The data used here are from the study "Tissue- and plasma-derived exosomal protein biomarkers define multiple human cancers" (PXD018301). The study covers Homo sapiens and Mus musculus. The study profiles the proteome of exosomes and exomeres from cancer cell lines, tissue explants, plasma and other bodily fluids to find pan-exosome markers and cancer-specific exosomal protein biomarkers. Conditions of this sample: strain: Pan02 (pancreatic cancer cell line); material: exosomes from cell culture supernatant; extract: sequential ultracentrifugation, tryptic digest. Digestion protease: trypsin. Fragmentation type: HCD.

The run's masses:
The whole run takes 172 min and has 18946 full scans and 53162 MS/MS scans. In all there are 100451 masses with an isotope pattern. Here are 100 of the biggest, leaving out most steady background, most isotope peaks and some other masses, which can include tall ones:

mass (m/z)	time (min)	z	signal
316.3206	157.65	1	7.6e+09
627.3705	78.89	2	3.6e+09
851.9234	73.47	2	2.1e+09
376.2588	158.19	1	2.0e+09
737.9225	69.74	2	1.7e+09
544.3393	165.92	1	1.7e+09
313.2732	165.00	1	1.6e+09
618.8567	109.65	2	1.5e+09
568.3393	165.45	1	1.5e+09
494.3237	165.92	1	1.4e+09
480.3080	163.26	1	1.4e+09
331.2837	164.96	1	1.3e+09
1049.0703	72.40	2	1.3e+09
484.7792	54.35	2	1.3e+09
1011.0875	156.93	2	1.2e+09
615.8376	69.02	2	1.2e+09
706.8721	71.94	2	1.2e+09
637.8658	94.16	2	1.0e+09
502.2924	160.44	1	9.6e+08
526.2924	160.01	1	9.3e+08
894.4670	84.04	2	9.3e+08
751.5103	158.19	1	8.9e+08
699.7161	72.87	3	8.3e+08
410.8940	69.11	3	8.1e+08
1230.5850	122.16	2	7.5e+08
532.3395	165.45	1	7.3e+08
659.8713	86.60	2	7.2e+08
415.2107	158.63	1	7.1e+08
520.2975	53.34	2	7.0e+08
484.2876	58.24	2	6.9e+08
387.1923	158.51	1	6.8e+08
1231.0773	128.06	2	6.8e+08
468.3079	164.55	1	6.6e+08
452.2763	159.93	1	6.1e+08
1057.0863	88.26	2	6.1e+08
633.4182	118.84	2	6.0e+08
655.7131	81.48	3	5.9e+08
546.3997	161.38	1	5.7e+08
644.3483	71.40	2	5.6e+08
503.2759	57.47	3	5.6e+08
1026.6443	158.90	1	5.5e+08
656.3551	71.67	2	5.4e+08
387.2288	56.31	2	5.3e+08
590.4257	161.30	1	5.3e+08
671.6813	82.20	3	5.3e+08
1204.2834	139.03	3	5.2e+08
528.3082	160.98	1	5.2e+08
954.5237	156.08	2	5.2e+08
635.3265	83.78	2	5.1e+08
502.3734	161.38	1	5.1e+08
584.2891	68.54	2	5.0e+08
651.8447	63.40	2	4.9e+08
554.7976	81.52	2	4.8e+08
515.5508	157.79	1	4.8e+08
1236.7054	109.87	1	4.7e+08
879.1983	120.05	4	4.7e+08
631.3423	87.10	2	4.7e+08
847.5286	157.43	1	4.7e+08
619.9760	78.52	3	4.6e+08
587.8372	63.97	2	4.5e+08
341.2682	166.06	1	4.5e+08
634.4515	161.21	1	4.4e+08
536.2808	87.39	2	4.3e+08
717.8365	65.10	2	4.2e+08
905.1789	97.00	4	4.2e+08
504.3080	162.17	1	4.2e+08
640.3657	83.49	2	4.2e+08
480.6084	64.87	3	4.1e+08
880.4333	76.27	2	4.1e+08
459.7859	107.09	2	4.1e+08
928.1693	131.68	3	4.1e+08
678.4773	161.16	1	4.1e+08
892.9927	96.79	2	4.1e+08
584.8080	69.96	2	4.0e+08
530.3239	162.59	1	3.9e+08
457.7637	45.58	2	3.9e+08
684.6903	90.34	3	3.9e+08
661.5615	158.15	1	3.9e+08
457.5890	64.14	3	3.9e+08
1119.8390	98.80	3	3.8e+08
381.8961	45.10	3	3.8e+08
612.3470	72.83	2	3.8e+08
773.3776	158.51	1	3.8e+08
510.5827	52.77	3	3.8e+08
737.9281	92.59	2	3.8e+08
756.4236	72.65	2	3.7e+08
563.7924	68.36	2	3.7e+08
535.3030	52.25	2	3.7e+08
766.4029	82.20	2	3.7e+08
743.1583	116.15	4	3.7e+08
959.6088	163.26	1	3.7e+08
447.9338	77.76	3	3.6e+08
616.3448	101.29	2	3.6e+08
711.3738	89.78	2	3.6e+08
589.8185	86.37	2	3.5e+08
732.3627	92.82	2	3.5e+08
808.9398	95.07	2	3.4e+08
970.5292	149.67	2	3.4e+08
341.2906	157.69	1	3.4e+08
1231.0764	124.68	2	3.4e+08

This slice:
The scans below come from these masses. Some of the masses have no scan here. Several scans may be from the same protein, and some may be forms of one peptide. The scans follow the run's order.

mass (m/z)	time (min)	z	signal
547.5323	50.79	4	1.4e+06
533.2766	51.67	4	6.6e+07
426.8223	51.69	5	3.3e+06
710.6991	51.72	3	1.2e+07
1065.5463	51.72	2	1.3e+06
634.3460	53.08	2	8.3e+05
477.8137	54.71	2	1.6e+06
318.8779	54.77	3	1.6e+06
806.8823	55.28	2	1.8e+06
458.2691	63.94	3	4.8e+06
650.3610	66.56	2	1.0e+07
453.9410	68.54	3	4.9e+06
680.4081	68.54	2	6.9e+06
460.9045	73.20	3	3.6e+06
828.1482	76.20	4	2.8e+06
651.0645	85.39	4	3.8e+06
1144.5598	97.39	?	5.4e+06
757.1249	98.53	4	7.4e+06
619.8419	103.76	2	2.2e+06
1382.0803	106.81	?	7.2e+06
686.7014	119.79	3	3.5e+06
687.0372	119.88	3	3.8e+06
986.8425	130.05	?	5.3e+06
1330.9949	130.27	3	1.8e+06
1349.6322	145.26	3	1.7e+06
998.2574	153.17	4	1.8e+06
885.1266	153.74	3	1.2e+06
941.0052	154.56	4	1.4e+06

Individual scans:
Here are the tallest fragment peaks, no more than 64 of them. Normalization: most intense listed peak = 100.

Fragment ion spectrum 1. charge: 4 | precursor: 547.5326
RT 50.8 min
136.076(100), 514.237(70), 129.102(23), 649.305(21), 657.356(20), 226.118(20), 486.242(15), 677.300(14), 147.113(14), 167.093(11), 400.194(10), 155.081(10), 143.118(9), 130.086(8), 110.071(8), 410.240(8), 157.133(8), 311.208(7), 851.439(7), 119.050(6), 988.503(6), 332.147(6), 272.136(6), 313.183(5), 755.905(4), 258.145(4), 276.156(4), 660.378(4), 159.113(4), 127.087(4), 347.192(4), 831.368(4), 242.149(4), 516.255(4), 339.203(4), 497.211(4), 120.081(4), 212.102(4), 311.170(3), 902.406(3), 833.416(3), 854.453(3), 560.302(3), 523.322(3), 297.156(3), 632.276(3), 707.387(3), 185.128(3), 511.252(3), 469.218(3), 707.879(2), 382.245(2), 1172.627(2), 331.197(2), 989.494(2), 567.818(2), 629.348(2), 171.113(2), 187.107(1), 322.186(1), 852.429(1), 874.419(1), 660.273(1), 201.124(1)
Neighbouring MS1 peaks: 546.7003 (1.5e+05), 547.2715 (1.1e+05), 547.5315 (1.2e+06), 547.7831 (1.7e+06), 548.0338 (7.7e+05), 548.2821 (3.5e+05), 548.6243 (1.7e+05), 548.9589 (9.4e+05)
Marked peaks:
m/z 147.113: y1 +K
m/z 276.156: y2 +E
m/z 347.192: y3 +A
m/z 560.302: y5 +NV
m/z 657.356: y6 +P
m/z 851.439: y7 +H[Carbamidomethyl]
m/z 988.503: y8 +H
m/z 1172.627: y10 +AI
m/z 707.387: y13^2 +GAI
m/z 755.905: y14^2 +P
m/z 272.136: b2 +RD
m/z 400.194: b3 +Q
m/z 514.237: b4 +N
m/z 677.300: b5 +Y
m/z 831.368: b7 +PG
m/z 902.406: b8 +A
m/z 129.102: y1-H2O
m/z 130.086: y1-NH3
m/z 258.145: y2-H2O
m/z 833.416: y7-H2O
m/z 486.242: y8-NH3^2
m/z 497.211: b4-NH3
m/z 660.273: b5-NH3
m/z 649.305: a5
m/z 874.419: a8
m/z 127.087: int. PG-CO
m/z 143.118: int. VA-CO
m/z 155.081: int. PG
m/z 157.133: int. AI-CO
m/z 171.113: int. VA
m/z 185.128: int. AI
m/z 212.102: int. PN
m/z 226.118: int. PGA
m/z 242.149: int. GAI
m/z 311.170: int. PNV
m/z 322.186: int. AIH
m/z 332.147: int. HH[Carbamidomethyl]
m/z 339.203: int. PGAI
m/z 410.240: int. PGAIA
m/z 511.252: int. PNVAE
m/z 523.322: int. PGAIAI
m/z 110.071: Imm-H
m/z 136.076: Imm-Y
Rank 1: RDQNYPGAIAIHH[Carbamidomethyl]PNVAEK
Match confidence: good
From: Protease 1 (P15636, Achromobacter lyticus), a common contaminant

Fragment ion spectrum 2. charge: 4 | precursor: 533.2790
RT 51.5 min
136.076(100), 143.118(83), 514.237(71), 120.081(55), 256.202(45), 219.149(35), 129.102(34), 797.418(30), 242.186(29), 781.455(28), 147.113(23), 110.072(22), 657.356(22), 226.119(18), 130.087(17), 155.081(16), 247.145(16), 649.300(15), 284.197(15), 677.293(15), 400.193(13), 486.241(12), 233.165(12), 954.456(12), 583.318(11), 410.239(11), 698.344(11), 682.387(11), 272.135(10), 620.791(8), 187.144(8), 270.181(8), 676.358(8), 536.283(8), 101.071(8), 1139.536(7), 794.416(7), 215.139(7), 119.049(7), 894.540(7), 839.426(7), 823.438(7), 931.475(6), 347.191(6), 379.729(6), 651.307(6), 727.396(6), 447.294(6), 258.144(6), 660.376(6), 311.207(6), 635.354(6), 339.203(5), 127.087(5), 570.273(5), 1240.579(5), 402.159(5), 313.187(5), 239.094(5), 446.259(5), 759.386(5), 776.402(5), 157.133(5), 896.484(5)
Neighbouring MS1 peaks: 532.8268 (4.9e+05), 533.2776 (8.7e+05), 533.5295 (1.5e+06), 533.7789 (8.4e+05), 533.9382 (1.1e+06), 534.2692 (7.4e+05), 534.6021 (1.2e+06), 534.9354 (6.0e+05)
Relative to scan 1, this peptide measures about 57.01 Da lighter. Shared peaks include scan 1's b2, b3, b4, b5, y1, y3 and y6. Shifted by that mass, divided by the ion's charge: that scan's y7 to 794.416, y8 to 931.475, y14^2 to 727.396.
Marked peaks:
m/z 147.113: y1 +K
m/z 347.191: y3 +AE
m/z 446.259: y4 +V
m/z 657.356: y6 +PN
m/z 794.416: y7 +H
m/z 931.475: y8 +H
m/z 727.396: y14^2
m/z 272.135: b2 +RD
m/z 400.193: b3 +Q
m/z 514.237: b4 +N
m/z 677.293: b5 +Y
m/z 129.102: y1-H2O
m/z 130.087: y1-NH3
m/z 258.144: y2-H2O
m/z 776.402: y7-H2O
m/z 486.241: a4
m/z 649.300: a5
m/z 226.119: int. PGA
m/z 313.187: int. GAIA
m/z 339.203: int. PGAI
m/z 410.239: int. PGAIA
m/z 101.071: Imm-Q
m/z 110.072: Imm-H
m/z 136.076: Imm-Y
Rank 1: RDQNYPGAIAIHHPNVAEK
Match confidence: good
From: Protease 1 (P15636, Achromobacter lyticus), a common contaminant

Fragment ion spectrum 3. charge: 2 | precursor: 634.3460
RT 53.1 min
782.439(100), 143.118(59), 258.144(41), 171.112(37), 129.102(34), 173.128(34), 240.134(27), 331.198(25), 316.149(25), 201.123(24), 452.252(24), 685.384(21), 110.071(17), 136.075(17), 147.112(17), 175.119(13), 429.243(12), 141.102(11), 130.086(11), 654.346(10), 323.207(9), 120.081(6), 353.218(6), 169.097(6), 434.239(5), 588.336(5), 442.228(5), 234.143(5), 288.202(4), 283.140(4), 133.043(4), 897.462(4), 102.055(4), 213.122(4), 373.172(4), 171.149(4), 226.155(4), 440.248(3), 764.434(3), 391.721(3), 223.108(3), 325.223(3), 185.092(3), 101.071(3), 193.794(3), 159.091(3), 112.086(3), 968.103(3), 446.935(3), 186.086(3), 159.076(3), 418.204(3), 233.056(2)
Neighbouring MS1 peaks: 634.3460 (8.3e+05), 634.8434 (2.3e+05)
Marked peaks:
m/z 147.112: y1 +K
m/z 234.143: y2 +S
m/z 331.198: y3 +P
m/z 588.336: y5 +KE
m/z 685.384: y6 +P
m/z 782.439: y7 +P
m/z 391.721: y7^2
m/z 897.462: y8 +D
m/z 171.112: b2 +GL
m/z 258.144: b3 +S
m/z 129.102: y1-H2O
m/z 130.086: y1-NH3
m/z 442.228: y4-H2O
m/z 764.434: y7-H2O
m/z 240.134: b3-H2O
m/z 353.218: b4-H2O
m/z 143.118: a2
m/z 173.128: int. LS-CO
m/z 185.092: int. PS
m/z 201.123: int. LS
m/z 226.155: int. PK
m/z 316.149: int. SLD
m/z 323.207: int. PPK
m/z 452.252: int. PPKE
m/z 102.055: Imm-E
Rank 1: GLSLDPPKEPSK
Match confidence: firm
From: Multivesicular body subunit 12A (Mvb12a, Q78HU3)

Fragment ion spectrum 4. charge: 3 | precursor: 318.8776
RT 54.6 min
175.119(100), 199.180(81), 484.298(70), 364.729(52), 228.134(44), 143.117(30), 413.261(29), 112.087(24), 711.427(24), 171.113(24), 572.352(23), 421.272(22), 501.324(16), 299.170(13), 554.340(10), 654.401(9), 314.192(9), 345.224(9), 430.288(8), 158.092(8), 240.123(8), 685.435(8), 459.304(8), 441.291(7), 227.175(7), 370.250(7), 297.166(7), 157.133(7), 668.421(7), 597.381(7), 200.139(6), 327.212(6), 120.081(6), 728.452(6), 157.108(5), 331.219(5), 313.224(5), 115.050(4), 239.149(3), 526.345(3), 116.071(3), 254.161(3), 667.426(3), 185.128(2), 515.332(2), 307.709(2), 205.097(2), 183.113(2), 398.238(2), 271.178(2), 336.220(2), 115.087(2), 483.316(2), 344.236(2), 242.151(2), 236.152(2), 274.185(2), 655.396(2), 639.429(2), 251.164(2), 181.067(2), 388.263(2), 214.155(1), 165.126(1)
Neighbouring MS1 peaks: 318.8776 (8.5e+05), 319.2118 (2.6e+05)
Marked peaks:
m/z 175.119: y1 +R
m/z 331.219: y2 +R
m/z 430.288: y3 +V
m/z 501.324: y4 +A
m/z 251.164: y4^2
m/z 307.709: y5^2 +L
m/z 336.220: y6^2 +G
m/z 728.452: y7 +G
m/z 364.729: y7^2
m/z 421.272: y8^2 +L
m/z 227.175: b2 +LL
m/z 157.108: y1-H2O
m/z 158.092: y1-NH3
m/z 314.192: y2-NH3
m/z 413.261: y3-NH3
m/z 483.316: y4-H2O
m/z 484.298: y4-NH3
m/z 597.381: y5-NH3
m/z 654.401: y6-NH3
m/z 711.427: y7-NH3
m/z 199.180: a2
m/z 115.050: int. GG
m/z 143.117: int. LG-CO
m/z 157.133: int. LA-CO
m/z 171.113: int. LG
m/z 185.128: int. LA
m/z 228.134: int. LGG
m/z 242.151: int. GLA
m/z 299.170: int. GGLA
m/z 327.212: int. AVR
m/z 112.087: Imm-R-NH3
Rank 1: LLGGLAVRR
Match confidence: firm
From: Small ribosomal subunit protein uS3 (Rps3, P62908)

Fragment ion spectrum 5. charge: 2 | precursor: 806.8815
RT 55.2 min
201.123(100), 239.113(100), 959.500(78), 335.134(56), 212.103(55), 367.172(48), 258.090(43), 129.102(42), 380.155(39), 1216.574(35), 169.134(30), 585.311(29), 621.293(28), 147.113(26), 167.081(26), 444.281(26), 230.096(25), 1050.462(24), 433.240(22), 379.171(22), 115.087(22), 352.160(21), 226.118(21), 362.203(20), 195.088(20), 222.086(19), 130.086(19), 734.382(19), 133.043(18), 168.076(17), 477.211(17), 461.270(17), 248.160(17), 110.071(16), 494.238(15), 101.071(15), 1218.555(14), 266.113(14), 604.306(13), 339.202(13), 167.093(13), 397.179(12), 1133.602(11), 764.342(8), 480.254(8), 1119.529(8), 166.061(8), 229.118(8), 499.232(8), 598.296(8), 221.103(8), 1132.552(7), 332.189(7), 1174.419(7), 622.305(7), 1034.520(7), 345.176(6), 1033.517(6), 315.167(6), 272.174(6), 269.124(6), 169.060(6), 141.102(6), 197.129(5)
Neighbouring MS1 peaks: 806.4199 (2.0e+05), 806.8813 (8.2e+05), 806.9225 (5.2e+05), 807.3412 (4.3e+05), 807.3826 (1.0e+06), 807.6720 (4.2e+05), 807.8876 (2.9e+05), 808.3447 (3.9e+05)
Marked peaks:
m/z 147.113: y1 +K
m/z 248.160: y2 +T
m/z 362.203: y3 +N
m/z 461.270: y4 +V
m/z 621.293: y5 +C[Carbamidomethyl]
m/z 734.382: y6 +L
m/z 959.500: y8 +PQ
m/z 480.254: y8^2
m/z 1119.529: y9 +C[Carbamidomethyl]
m/z 1216.574: y10 +P
m/z 397.179: b4
m/z 494.238: b5 +P
m/z 129.102: y1-H2O
m/z 130.086: y1-NH3
m/z 345.176: y3-NH3
m/z 168.076: b2-H2O
m/z 169.060: b2-NH3
m/z 266.113: b3-NH3
m/z 379.171: b4-H2O
m/z 380.155: b4-NH3
m/z 477.211: b5-NH3
m/z 101.071: a1
m/z 269.124: int. GPN
m/z 315.167: int. VNT
m/z 339.202: int. PQL
m/z 499.232: int. C[Carbamidomethyl]PQL
m/z 598.296: int. PQLC[Carbamidomethyl]V
m/z 133.043: Imm-C(cam)
Rank 1: QGPNPC[Carbamidomethyl]PQLC[Carbamidomethyl]VNTK
Match confidence: firm
From: Thrombomodulin (Thbd, P15306)

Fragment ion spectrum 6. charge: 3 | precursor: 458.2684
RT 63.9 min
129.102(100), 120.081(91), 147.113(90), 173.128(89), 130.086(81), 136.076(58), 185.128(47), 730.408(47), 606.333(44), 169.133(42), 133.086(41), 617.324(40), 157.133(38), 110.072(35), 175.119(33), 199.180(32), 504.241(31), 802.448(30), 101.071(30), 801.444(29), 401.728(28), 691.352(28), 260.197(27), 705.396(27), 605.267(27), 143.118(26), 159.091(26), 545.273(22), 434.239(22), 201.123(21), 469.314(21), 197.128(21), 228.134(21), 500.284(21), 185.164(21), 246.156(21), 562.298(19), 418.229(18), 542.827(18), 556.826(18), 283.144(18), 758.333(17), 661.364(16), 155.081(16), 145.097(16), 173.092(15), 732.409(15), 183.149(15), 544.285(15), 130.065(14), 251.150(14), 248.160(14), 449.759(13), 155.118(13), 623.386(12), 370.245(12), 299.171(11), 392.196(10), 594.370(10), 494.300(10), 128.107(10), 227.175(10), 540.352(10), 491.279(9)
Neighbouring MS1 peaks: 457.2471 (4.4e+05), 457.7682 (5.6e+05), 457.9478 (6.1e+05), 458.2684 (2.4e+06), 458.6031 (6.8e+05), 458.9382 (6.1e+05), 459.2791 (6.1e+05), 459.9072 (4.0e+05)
Marked peaks:
m/z 147.113: y1 +K
m/z 248.160: y2 +T
m/z 434.239: y3 +W
m/z 562.298: y4 +Q
m/z 661.364: y5 +V
m/z 732.409: y6 +A
m/z 370.245: b3 +KLQ
m/z 469.314: b4 +V
m/z 540.352: b5 +A
m/z 129.102: y1-H2O
m/z 130.086: y1-NH3
m/z 544.285: y4-H2O
m/z 545.273: y4-NH3
m/z 623.386: b6-H2O
m/z 299.171: int. QVA
m/z 101.071: Imm-Q
m/z 159.091: Imm-W
Rank 1: KLQVATAVQWTK
Match confidence: firm
From: Integrin alpha-5 (Itga5, P11688)

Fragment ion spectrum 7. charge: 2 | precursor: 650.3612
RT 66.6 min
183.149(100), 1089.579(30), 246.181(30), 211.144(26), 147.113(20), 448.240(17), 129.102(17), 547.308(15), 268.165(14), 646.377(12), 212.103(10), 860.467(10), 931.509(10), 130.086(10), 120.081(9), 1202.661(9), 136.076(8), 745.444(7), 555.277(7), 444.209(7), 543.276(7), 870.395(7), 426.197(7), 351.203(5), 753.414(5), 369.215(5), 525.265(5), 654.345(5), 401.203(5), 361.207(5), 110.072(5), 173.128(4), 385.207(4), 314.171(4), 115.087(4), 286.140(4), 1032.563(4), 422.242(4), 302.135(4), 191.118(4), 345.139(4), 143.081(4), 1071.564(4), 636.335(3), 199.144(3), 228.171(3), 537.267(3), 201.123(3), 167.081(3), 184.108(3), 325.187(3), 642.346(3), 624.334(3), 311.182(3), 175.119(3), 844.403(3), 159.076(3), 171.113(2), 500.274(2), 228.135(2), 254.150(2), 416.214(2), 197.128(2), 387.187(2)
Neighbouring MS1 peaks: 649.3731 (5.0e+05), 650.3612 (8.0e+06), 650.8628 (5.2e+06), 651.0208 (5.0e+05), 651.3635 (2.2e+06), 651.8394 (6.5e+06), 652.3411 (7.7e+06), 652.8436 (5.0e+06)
Marked peaks:
m/z 147.113: y1 +K
m/z 246.181: y2 +V
m/z 361.207: y3 +D
m/z 448.240: y4 +S
m/z 547.308: y5 +V
m/z 646.377: y6 +V
m/z 745.444: y7 +V
m/z 860.467: y8 +D
m/z 931.509: y9 +A
m/z 1032.563: y10 +T
m/z 1089.579: y11 +G
m/z 1202.661: y12 +L
m/z 211.144: b2 +PL
m/z 268.165: b3 +G
m/z 369.215: b4 +T
m/z 555.277: b6 +AD
m/z 654.345: b7 +V
m/z 753.414: b8 +V
m/z 129.102: y1-H2O
m/z 130.086: y1-NH3
m/z 228.171: y2-H2O
m/z 1071.564: y11-H2O
m/z 351.203: b4-H2O
m/z 422.242: b5-H2O
m/z 537.267: b6-H2O
m/z 636.335: b7-H2O
m/z 183.149: a2
m/z 159.076: int. GT
m/z 171.113: int. LG
m/z 199.144: int. VV
m/z 286.140: int. ADV
m/z 302.135: int. VSD
m/z 314.171: int. DVV
m/z 345.139: int. GTAD
m/z 385.207: int. ADVV
m/z 387.187: int. TADV
m/z 401.203: int. VVSD
Rank 1: PLGTADVVVSDVK
Match confidence: firm
From: Multivesicular body subunit 12A (Mvb12a, Q78HU3)

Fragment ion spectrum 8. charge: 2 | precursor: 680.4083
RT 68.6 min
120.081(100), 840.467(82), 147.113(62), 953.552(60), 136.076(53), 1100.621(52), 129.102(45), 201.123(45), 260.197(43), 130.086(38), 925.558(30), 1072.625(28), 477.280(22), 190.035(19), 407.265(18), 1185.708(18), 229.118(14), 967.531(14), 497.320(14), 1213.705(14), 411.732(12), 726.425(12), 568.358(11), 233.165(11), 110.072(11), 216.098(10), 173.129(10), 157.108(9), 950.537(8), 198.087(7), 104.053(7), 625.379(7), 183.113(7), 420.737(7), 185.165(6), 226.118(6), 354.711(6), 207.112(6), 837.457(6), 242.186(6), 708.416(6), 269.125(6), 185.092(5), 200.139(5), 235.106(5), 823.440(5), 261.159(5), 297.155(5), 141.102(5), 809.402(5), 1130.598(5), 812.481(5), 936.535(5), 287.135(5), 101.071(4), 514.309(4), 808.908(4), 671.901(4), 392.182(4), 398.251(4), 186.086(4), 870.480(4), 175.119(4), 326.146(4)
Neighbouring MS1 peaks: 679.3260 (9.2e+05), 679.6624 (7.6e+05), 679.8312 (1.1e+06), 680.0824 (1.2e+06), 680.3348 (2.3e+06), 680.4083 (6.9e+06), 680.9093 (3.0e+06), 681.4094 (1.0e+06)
Marked peaks:
m/z 147.113: y1 +K
m/z 260.197: y2 +I
m/z 407.265: y3 +F
m/z 398.251: b3 +RQI
m/z 497.320: b4 +V
m/z 568.358: b5 +A
m/z 625.379: b6 +G
m/z 726.425: b7 +T
m/z 840.467: b8 +N
m/z 420.737: b8^2
m/z 953.552: b9 +L
m/z 477.280: b9^2
m/z 1100.621: b10 +F
m/z 1213.705: b11 +I
m/z 129.102: y1-H2O
m/z 130.086: y1-NH3
m/z 242.186: y2-H2O
m/z 1185.708: y11-H2O
m/z 708.416: b7-H2O
m/z 354.711: b7-H2O^2
m/z 823.440: b8-NH3
m/z 411.732: b8-H2O^2
m/z 936.535: b9-NH3
m/z 925.558: a9
m/z 1072.625: a10
m/z 671.901: parent-NH3^2
m/z 198.087: int. TN-H2O
m/z 216.098: int. TN
m/z 233.165: int. LF-CO
m/z 261.159: int. LF
m/z 101.071: Imm-Q
m/z 120.081: Imm-F
Rank 1: RQIVAGTNLFIK
Match confidence: firm
From: Cystatin-B (Cstb, Q62426)

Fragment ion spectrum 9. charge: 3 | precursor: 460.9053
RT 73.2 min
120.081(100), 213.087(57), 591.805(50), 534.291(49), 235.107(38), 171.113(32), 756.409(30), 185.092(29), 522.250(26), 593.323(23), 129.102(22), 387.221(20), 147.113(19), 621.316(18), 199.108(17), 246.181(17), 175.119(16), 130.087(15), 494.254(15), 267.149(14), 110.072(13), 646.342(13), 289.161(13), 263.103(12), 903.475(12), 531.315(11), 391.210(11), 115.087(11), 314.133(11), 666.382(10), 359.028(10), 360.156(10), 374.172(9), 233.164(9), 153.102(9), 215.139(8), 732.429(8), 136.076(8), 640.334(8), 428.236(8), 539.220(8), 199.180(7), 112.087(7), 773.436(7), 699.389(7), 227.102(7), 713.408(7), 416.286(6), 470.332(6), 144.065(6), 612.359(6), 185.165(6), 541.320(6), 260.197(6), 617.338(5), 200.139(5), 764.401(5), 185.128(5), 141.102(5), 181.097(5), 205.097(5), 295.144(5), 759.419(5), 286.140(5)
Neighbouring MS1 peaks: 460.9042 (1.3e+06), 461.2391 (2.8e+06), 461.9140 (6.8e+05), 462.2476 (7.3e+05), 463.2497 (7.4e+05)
Marked peaks:
m/z 175.119: y1 +R
m/z 289.161: y3 +GG
m/z 773.436: y8
m/z 387.221: y8^2
m/z 534.291: y10^2 +FF
m/z 591.805: y11^2 +D
m/z 640.334: y12^2 +P
m/z 199.108: b2 +TP
m/z 314.133: b3 +D
m/z 428.236: y4-NH3
m/z 541.320: y5-NH3
m/z 612.359: y6-NH3
m/z 699.389: y7-NH3
m/z 756.409: y8-NH3
m/z 903.475: y9-NH3
m/z 181.097: b2-H2O
m/z 171.113: a2
m/z 286.140: a3
m/z 185.092: int. PD-CO
m/z 185.128: int. AL
m/z 205.097: int. FG
m/z 213.087: int. PD
m/z 235.107: int. DF-CO
m/z 263.103: int. DF
m/z 267.149: int. FF-CO
m/z 295.144: int. FF
m/z 360.156: int. PDF
m/z 112.087: Imm-R-NH3
m/z 120.081: Imm-F
Rank 1: TPDFFGSALRGGR
Match confidence: firm
From: Integrin alpha-5 (Itga5, P11688)

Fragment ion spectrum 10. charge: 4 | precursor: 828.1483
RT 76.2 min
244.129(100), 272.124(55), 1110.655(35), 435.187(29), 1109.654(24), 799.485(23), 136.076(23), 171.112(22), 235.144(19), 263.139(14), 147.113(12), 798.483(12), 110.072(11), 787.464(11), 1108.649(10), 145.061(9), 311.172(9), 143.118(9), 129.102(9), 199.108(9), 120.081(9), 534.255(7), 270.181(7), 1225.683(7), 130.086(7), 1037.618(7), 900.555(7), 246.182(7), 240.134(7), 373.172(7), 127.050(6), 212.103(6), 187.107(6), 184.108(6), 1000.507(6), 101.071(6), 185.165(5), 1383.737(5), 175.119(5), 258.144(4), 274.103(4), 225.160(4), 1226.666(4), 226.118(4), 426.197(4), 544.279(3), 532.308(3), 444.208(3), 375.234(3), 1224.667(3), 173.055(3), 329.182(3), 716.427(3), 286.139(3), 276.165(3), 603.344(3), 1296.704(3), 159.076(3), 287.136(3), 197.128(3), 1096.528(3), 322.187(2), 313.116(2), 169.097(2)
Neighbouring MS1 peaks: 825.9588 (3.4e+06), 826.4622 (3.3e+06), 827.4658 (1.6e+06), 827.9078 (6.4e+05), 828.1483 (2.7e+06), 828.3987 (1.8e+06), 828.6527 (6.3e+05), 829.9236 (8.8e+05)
Marked peaks: no assignments
Rank 1: no confident match

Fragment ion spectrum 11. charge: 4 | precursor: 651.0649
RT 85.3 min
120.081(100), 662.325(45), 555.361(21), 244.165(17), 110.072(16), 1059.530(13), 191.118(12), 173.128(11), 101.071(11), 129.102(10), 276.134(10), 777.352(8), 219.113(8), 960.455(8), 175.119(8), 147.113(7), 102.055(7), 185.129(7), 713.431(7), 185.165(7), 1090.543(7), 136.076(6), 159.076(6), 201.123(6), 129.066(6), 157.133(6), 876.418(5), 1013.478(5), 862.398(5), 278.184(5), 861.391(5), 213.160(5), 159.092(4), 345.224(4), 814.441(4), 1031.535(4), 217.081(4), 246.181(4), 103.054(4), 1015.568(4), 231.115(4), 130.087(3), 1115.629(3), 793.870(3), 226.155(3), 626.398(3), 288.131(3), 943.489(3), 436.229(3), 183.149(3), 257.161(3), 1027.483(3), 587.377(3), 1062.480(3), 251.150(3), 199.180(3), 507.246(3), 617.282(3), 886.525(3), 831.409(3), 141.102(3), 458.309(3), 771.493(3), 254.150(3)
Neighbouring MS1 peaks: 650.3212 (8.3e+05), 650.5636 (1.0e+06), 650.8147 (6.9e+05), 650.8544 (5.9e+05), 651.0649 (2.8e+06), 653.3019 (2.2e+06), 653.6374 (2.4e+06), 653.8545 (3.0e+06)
Marked peaks:
m/z 175.119: y1 +R
m/z 436.229: y3 +NF
m/z 662.325: y5 +PE
m/z 777.352: y6 +D
m/z 876.418: y7 +V
m/z 1013.478: y8 +H
m/z 507.246: y8^2
m/z 159.076: b2 +GT
m/z 288.131: b3-H2O
m/z 960.455: b17-H2O^2
m/z 173.128: int. LS-CO
m/z 191.118: int. FA-CO
m/z 201.123: int. LS
m/z 217.081: int. SE
m/z 219.113: int. FA
m/z 251.150: int. LH
m/z 102.055: Imm-E
m/z 110.072: Imm-H
m/z 120.081: Imm-F
Rank 1: GTFANLSELHC[Carbamidomethyl]DKLHVDPENFR selected as M+2
Match confidence: fair
Competing matches: GTFASLSELHC[Carbamidomethyl]DRLHVDPENFR selected as M+1 (speculative)
From: Beta-globin (Hbbt1, A8DUQ1), if the peptide is right

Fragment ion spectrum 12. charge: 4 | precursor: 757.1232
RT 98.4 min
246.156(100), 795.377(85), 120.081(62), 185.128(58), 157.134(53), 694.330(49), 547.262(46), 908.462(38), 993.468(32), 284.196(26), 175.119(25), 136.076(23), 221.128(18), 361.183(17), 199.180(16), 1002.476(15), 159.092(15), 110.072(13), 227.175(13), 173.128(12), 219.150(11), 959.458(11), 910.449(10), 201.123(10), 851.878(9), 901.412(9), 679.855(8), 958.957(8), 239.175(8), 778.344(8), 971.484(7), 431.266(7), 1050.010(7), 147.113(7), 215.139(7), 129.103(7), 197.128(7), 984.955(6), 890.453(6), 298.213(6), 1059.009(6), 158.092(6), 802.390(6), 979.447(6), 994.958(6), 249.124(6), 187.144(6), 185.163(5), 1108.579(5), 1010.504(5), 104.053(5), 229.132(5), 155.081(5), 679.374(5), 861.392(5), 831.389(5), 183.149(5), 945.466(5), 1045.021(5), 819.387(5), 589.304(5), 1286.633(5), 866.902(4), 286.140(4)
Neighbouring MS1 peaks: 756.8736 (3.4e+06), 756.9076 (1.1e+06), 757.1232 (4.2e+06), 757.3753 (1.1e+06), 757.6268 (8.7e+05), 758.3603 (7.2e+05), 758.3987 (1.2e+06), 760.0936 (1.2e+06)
Marked peaks:
m/z 175.119: y1 +R
m/z 246.156: y2 +A
m/z 361.183: y3 +D
m/z 547.262: y4 +W
m/z 694.330: y5 +F
m/z 795.377: y6 +T
m/z 908.462: y7 +L
m/z 1108.579: y9 +SI
m/z 185.128: b2 +AL
m/z 284.196: b3 +V
m/z 431.266: b4 +F
m/z 802.390: b14^2
m/z 958.957: b19^2
m/z 1002.476: b20^2 +S
m/z 1059.009: b21^2 +I
m/z 158.092: y1-NH3
m/z 229.132: y2-NH3
m/z 778.344: y6-NH3
m/z 890.453: y7-H2O
m/z 1050.010: b21-H2O^2
m/z 157.134: a2
m/z 173.128: int. SI-CO
m/z 187.144: int. LT-CO
m/z 197.128: int. LT-H2O
m/z 199.180: int. IL-CO
m/z 201.123: int. SI
m/z 215.139: int. LT
m/z 221.128: int. TF-CO
m/z 227.175: int. IL
m/z 249.124: int. TF
m/z 110.072: Imm-H
m/z 120.081: Imm-F
m/z 159.092: Imm-W
m/z 959.458: b19^2+i
Rank 1: ALVFVDNHDNQRGHGAGGASILTFWDAR selected as M+1
Match confidence: good
From: Alpha-amylase 1A (AMY1A, P0DUB6, Homo sapiens) (or a close relative)

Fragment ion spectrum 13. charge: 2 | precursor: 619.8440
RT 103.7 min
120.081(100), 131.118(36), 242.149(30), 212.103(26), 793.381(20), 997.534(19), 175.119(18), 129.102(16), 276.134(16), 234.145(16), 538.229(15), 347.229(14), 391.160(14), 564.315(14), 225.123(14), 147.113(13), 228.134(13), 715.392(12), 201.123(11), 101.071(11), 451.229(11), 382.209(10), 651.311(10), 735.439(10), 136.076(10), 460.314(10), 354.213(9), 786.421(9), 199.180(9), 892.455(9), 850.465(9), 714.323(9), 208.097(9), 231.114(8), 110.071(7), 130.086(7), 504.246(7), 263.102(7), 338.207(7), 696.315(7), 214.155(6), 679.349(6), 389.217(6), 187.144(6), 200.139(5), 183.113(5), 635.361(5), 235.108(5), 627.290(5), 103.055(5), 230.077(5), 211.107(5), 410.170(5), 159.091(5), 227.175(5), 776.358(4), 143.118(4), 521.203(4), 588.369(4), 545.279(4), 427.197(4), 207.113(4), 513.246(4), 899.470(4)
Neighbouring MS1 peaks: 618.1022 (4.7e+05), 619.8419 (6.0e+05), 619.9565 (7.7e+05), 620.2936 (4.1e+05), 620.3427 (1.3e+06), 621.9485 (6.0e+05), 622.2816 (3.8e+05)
Marked peaks:
m/z 147.113: y1 +K
m/z 234.145: y2 +S
m/z 347.229: y3 +L
m/z 460.314: y4 +I
m/z 588.369: y5 +Q
m/z 735.439: y6 +F
m/z 850.465: y7 +D
m/z 997.534: y8 +F
m/z 242.149: b2 +IQ
m/z 389.217: b3 +F
m/z 504.246: b4 +D
m/z 651.311: b5 +F
m/z 892.455: b7 +QI
m/z 129.102: y1-H2O
m/z 130.086: y1-NH3
m/z 225.123: b2-NH3
m/z 214.155: a2
m/z 391.160: int. QFD
m/z 410.170: int. FDF
m/z 538.229: int. QFDF
m/z 101.071: Imm-Q
m/z 120.081: Imm-F
Rank 1: IQFDFQILSK
Match confidence: firm
From: Integrin alpha-5 (Itga5, P11688)

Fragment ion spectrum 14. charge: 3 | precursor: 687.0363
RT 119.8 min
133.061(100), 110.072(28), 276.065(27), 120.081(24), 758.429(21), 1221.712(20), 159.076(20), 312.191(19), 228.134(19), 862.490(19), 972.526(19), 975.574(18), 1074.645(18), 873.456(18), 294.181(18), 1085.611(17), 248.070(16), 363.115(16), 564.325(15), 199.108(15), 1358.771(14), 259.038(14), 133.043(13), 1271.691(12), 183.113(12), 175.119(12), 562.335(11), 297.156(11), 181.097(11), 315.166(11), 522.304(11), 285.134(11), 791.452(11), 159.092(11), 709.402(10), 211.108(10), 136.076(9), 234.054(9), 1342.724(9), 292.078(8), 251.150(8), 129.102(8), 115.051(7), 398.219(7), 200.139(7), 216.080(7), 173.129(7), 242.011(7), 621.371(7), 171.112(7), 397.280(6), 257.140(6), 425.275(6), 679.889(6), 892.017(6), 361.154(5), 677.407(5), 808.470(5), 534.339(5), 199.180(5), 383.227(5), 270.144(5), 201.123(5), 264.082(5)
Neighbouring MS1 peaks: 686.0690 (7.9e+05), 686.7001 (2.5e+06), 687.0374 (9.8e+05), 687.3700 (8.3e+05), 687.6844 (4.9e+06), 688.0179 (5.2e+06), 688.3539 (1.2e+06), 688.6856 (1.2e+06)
Marked peaks:
m/z 564.325: y4
m/z 677.407: y5 +I
m/z 791.452: y6 +N
m/z 862.490: y7 +A
m/z 975.574: y8 +L
m/z 1074.645: y9 +V
m/z 1221.712: y10 +F
m/z 1358.771: y11 +H
m/z 679.889: y11^2
m/z 892.017: y15^2
m/z 276.065: b2 +DC[Carbamidomethyl]
m/z 129.102: y1-H2O
m/z 248.070: a2
m/z 294.181: int. PTI-H2O
m/z 312.191: int. PTI
m/z 398.219: int. IHF
m/z 425.275: int. PTII
m/z 562.335: int. PTIIH
m/z 709.402: int. PTIIHF
m/z 110.072: Imm-H
m/z 120.081: Imm-F
m/z 133.043: Imm-C(cam)
Rank 1: DC[Carbamidomethyl]PTIIHFVLANINFRK selected as M+1
Match confidence: firm
From: Cytosolic phospholipase A2 (Pla2g4a, P47713)

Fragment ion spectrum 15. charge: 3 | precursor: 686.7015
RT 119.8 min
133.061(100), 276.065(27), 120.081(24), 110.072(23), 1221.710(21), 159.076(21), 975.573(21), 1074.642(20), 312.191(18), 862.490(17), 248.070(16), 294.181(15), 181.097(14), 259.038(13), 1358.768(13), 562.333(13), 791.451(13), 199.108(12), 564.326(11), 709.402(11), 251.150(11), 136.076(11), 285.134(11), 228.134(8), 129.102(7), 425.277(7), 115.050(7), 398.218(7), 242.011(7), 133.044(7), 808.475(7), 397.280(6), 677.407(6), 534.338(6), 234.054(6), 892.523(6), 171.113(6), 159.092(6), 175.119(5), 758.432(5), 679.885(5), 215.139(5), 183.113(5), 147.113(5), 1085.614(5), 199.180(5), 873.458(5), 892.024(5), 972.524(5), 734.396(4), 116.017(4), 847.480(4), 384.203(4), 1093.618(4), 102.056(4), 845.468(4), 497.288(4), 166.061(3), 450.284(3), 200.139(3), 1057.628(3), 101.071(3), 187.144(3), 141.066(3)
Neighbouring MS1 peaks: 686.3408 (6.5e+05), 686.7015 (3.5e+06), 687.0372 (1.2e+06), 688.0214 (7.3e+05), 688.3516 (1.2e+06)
Marked peaks:
m/z 147.113: y1 +K
m/z 450.284: y3 +FR
m/z 564.326: y4 +N
m/z 677.407: y5 +I
m/z 791.451: y6 +N
m/z 862.490: y7 +A
m/z 975.573: y8 +L
m/z 1074.642: y9 +V
m/z 1221.710: y10 +F
m/z 1358.768: y11 +H
m/z 679.885: y11^2
m/z 892.024: y15^2
m/z 276.065: b2 +DC[Carbamidomethyl]
m/z 129.102: y1-H2O
m/z 845.468: y7-NH3
m/z 248.070: a2
m/z 294.181: int. PTI-H2O
m/z 312.191: int. PTI
m/z 384.203: int. HFV
m/z 398.218: int. IHF
m/z 425.277: int. PTII
m/z 497.288: int. IHFV
m/z 562.333: int. PTIIH
m/z 709.402: int. PTIIHF
m/z 110.072: Imm-H
m/z 120.081: Imm-F
m/z 133.044: Imm-C(cam)
m/z 892.523: y15^2+i
Rank 1: DC[Carbamidomethyl]PTIIHFVLANINFRK
Match confidence: firm
From: Cytosolic phospholipase A2 (Pla2g4a, P47713)

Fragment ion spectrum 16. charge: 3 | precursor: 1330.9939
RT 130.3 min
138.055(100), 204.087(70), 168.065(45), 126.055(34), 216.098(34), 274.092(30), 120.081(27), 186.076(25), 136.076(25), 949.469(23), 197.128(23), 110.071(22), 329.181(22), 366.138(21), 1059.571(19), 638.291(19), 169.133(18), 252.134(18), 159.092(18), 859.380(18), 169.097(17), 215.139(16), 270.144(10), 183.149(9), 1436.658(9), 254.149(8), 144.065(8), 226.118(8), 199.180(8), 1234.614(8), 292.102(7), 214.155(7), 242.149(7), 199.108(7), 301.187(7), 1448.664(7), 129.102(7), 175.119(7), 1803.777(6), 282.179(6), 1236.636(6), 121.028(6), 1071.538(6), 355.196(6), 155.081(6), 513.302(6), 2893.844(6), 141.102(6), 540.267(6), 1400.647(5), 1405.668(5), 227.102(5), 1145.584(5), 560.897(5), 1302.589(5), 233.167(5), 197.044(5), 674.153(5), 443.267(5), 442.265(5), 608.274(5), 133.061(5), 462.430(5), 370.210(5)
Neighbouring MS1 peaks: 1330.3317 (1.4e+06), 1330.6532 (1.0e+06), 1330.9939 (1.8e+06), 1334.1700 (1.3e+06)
Marked peaks:
m/z 175.119: y1 +R
m/z 859.380: y7
m/z 1071.538: y9 +VL
m/z 1436.658: y12 +SDY
m/z 216.098: b3 +SGA
m/z 329.181: b4 +L
m/z 442.265: b5 +L
m/z 513.302: b6 +A
m/z 301.187: a4
m/z 110.071: Imm-H
m/z 136.076: Imm-Y
Rank 1: SGALLAC[Carbamidomethyl]GIVNSGVRNEC[Carbamidomethyl]DPALALLSDYVLHNSNTMR selected as M+3
Match confidence: good
From: 26S proteasome non-ATPase regulatory subunit 2 (Psmd2, Q8VDM4)

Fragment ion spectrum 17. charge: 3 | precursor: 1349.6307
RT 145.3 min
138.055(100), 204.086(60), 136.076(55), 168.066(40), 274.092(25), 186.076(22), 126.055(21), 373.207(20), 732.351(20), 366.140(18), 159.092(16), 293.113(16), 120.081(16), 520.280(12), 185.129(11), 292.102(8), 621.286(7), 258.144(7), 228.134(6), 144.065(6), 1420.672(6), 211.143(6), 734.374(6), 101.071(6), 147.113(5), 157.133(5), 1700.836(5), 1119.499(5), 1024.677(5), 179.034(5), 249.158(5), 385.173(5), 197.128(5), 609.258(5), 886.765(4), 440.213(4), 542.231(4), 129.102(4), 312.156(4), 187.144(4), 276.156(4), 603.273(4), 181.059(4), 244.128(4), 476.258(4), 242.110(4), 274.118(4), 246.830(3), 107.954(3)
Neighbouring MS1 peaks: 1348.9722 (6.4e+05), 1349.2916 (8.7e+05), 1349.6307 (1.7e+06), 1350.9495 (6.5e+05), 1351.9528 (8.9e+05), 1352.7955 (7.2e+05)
Marked peaks:
m/z 147.113: y1 +K
m/z 276.156: y2 +E
m/z 373.207: y3 +P
m/z 520.280: y4 +F
m/z 732.351: y6 +PD
m/z 1119.499: y9 +YSH
m/z 1420.672: y12 +STL
m/z 185.129: b2 +AL
m/z 621.286: b6
m/z 734.374: b7 +I
m/z 129.102: y1-H2O
m/z 258.144: y2-H2O
m/z 603.273: b6-H2O
m/z 157.133: a2
m/z 120.081: Imm-F
m/z 136.076: Imm-Y
m/z 159.092: Imm-W
Rank 1: ALYESGILDC[Carbamidomethyl]ATYIAGLSGSTWYMSTLYSHPDFPEK selected as M+3
Match confidence: good
From: Cytosolic phospholipase A2 (Pla2g4a, P47713)

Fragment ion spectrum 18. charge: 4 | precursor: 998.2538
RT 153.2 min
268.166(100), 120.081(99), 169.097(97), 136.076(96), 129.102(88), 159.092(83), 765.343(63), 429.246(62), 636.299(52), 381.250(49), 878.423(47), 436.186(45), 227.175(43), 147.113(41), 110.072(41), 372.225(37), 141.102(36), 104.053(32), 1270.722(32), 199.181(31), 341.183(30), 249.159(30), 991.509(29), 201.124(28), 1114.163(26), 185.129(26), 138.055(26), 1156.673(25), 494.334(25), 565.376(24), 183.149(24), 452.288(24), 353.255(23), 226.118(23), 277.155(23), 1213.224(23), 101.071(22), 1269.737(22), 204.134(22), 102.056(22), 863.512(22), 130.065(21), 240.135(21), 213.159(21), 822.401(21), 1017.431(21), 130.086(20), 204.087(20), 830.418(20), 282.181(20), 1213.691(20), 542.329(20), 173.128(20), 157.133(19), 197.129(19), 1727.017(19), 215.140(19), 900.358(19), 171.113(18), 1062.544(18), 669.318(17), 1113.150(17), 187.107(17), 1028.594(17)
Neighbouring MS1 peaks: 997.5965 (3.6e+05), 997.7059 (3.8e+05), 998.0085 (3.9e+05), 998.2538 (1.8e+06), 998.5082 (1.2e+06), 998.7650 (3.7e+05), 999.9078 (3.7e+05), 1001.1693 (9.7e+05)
Marked peaks:
m/z 147.113: y1 +K
m/z 436.186: y3 +C[Carbamidomethyl]E
m/z 636.299: y5 +SL
m/z 765.343: y6 +E
m/z 878.423: y7 +I
m/z 991.509: y8 +L
m/z 1062.544: y9 +A
m/z 830.418: y14^2
m/z 1017.431: b9
m/z 129.102: y1-H2O
m/z 130.086: y1-NH3
m/z 900.358: b8-H2O
m/z 102.056: a1
m/z 341.183: int. PDK
m/z 669.318: int. PDKQEA
m/z 101.071: Imm-Q
m/z 104.053: Imm-M
Rank 1: EDDKDVESVMNSVVSLLLILEPDKQEALIESLC[Carbamidomethyl]EK selected as M+2
Match confidence: tentative
Competing matches: EDDKDVESVMN[Deamidated]SVVSLLLILEPDKQEALIESLC[Carbamidomethyl]EK selected as M+1 (tentative)
From: Eukaryotic translation initiation factor 3 subunit M (Eif3m, Q99JX4)

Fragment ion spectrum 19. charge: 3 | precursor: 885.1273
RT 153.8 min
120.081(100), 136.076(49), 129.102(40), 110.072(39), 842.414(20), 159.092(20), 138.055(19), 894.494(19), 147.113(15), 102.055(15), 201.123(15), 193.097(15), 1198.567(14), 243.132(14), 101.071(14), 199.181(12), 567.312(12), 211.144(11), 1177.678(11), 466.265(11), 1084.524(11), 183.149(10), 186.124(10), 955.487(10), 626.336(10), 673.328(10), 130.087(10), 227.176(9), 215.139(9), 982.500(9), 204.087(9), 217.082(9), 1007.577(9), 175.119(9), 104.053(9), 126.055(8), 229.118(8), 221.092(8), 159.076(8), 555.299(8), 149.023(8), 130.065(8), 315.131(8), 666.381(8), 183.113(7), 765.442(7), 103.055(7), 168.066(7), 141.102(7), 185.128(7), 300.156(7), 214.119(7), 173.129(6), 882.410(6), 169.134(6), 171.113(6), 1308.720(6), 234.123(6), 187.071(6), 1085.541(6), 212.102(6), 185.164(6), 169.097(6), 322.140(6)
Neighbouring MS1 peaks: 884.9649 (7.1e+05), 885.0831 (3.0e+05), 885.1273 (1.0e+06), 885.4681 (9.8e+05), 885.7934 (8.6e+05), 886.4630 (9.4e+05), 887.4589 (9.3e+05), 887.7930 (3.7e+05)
Marked peaks:
m/z 147.113: y1 +K
m/z 466.265: y4 +GYV
m/z 567.312: y5 +T
m/z 666.381: y6 +V
m/z 765.442: y7 +V
m/z 894.494: y8 +E
m/z 1007.577: y9 +I
m/z 1177.678: y11 +GL
m/z 1308.720: y12 +M
m/z 555.299: b5
m/z 626.336: b6 +A
m/z 842.414: b8 +SE
m/z 955.487: b9 +L
m/z 1084.524: b10 +E
m/z 1198.567: b11 +N
m/z 673.328: b12^2 +F
m/z 129.102: y1-H2O
m/z 130.087: y1-NH3
m/z 1085.541: b20-H2O^2
m/z 159.076: int. AS
m/z 171.113: int. GL
m/z 173.129: int. VT-CO
m/z 183.113: int. VT-H2O
m/z 185.128: int. IA
m/z 193.097: int. GY-CO
m/z 199.181: int. LI-CO
m/z 201.123: int. VT
m/z 215.139: int. EL-CO
m/z 217.082: int. SE
m/z 221.092: int. GY
m/z 227.176: int. LI
m/z 229.118: int. EV
m/z 243.132: int. EL
m/z 322.140: int. TGY
m/z 102.055: Imm-E
m/z 104.053: Imm-M
m/z 120.081: Imm-F
m/z 136.076: Imm-Y
Rank 1: RGNNIASELENFMGLIEVVTGYVK
Match confidence: firm
From: Insulin-like growth factor 1 receptor (Igf1r, Q60751)

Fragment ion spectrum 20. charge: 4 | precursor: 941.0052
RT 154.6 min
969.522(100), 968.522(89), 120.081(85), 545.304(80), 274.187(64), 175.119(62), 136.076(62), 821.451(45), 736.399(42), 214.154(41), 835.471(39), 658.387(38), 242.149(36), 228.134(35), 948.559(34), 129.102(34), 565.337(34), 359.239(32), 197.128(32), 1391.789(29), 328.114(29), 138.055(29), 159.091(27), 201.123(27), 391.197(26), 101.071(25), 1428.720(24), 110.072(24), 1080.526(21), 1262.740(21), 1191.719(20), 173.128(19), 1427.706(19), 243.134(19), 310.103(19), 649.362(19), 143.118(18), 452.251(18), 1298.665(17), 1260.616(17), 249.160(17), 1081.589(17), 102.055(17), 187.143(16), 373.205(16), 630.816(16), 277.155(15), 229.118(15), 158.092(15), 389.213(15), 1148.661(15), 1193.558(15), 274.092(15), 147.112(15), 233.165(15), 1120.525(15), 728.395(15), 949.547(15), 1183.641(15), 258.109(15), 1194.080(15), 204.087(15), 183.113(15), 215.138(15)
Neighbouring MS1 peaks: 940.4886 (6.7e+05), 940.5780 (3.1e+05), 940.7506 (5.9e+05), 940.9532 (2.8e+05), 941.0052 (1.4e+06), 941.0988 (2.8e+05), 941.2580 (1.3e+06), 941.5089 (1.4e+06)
Marked peaks:
m/z 175.119: y1 +R
m/z 274.187: y2 +V
m/z 389.213: y3 +D
m/z 649.362: y5 +FL
m/z 736.399: y6 +S
m/z 835.471: y7 +V
m/z 948.559: y8 +L
m/z 1148.661: y10 +TV
m/z 373.205: b4
m/z 158.092: y1-NH3
m/z 228.134: int. VAG
m/z 242.149: int. AVA
m/z 101.071: Imm-Q
m/z 110.072: Imm-H
m/z 120.081: Imm-F
m/z 136.076: Imm-Y
Rank 1: GTLTLC[Carbamidomethyl]PYHSDRQLMSQVAVAGLLTVLVSFLDVR selected as M+1
Match confidence: tentative
Competing matches: GTLTLC[Carbamidomethyl]PYHSDRQLMSQ[Deamidated]VAVAGLLTVLVSFLDVR (speculative); GTLTLC[Carbamidomethyl]PYHSDRQ[Deamidated]LMSQVAVAGLLTVLVSFLDVR (speculative)
From: 26S proteasome non-ATPase regulatory subunit 2 (Psmd2, Q8VDM4)

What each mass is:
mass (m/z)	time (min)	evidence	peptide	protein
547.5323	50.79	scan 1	RDQNYPGAIAIHH[Carbamidomethyl]PNVAEK	Protease 1 (P15636) of Achromobacter lyticus, a contaminant
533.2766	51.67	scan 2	RDQNYPGAIAIHHPNVAEK	Protease 1 (P15636) of Achromobacter lyticus, a contaminant
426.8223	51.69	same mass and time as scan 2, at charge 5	RDQNYPGAIAIHHPNVAEK	Protease 1 (P15636) of Achromobacter lyticus, a contaminant
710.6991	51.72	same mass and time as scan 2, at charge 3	RDQNYPGAIAIHHPNVAEK	Protease 1 (P15636) of Achromobacter lyticus, a contaminant
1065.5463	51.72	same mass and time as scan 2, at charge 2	RDQNYPGAIAIHHPNVAEK	Protease 1 (P15636) of Achromobacter lyticus, a contaminant
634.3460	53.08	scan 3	GLSLDPPKEPSK	Mvb12a
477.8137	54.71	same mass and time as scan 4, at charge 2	LLGGLAVRR	Rps3
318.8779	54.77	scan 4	LLGGLAVRR	Rps3
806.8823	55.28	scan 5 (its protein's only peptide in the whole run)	QGPNPC[Carbamidomethyl]PQLC[Carbamidomethyl]VNTK	Thbd (rests on one peptide)
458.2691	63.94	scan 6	KLQVATAVQWTK	Itga5
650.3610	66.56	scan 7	PLGTADVVVSDVK	Mvb12a
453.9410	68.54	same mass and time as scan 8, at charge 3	RQIVAGTNLFIK	Cstb
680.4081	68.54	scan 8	RQIVAGTNLFIK	Cstb
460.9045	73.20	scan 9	TPDFFGSALRGGR	Itga5
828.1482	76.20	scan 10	unassigned	-
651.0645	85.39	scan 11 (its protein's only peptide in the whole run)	GTFANLSELHC[Carbamidomethyl]DKLHVDPENFR selected as M+2 (uncertain)	Hbbt1, if the peptide is right (rests on one peptide)
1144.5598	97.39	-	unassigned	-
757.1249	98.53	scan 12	ALVFVDNHDNQRGHGAGGASILTFWDAR selected as M+1	AMY1A (or a close relative)
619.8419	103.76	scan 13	IQFDFQILSK	Itga5
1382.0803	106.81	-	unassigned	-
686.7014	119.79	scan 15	DC[Carbamidomethyl]PTIIHFVLANINFRK	Pla2g4a
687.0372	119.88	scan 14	DC[Carbamidomethyl]PTIIHFVLANINFRK selected as M+1	Pla2g4a
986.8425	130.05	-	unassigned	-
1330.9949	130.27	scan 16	SGALLAC[Carbamidomethyl]GIVNSGVRNEC[Carbamidomethyl]DPALALLSDYVLHNSNTMR selected as M+3	Psmd2
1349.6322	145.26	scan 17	ALYESGILDC[Carbamidomethyl]ATYIAGLSGSTWYMSTLYSHPDFPEK selected as M+3	Pla2g4a
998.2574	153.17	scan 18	EDDKDVESVMNSVVSLLLILEPDKQEALIESLC[Carbamidomethyl]EK selected as M+2 (uncertain)	Eif3m
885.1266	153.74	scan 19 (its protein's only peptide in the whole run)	RGNNIASELENFMGLIEVVTGYVK	Igf1r (rests on one peptide)
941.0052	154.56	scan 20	GTLTLC[Carbamidomethyl]PYHSDRQLMSQVAVAGLLTVLVSFLDVR selected as M+1 (uncertain)	Psmd2

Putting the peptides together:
- Scans 3 and 7: 2 peptides of Multivesicular body subunit 12A (Mvb12a, Q78HU3). These scans cover residues 109-121 and 166-177 of its 271 residues.
- Scans 6, 9 and 13: 3 peptides of Integrin alpha-5 (Itga5, P11688). These scans cover residues 455-467, 764-773 and 983-994 of its 1053 residues.
- Scans 14, 15 and 17: 2 peptides of Cytosolic phospholipase A2 (Pla2g4a, P47713). These scans cover residues 211-246 and 632-648 of its 748 residues.
- Scans 16 and 20: 2 peptides of 26S proteasome non-ATPase regulatory subunit 2 (Psmd2, Q8VDM4). These scans cover residues 442-478 and 774-807 of its 908 residues.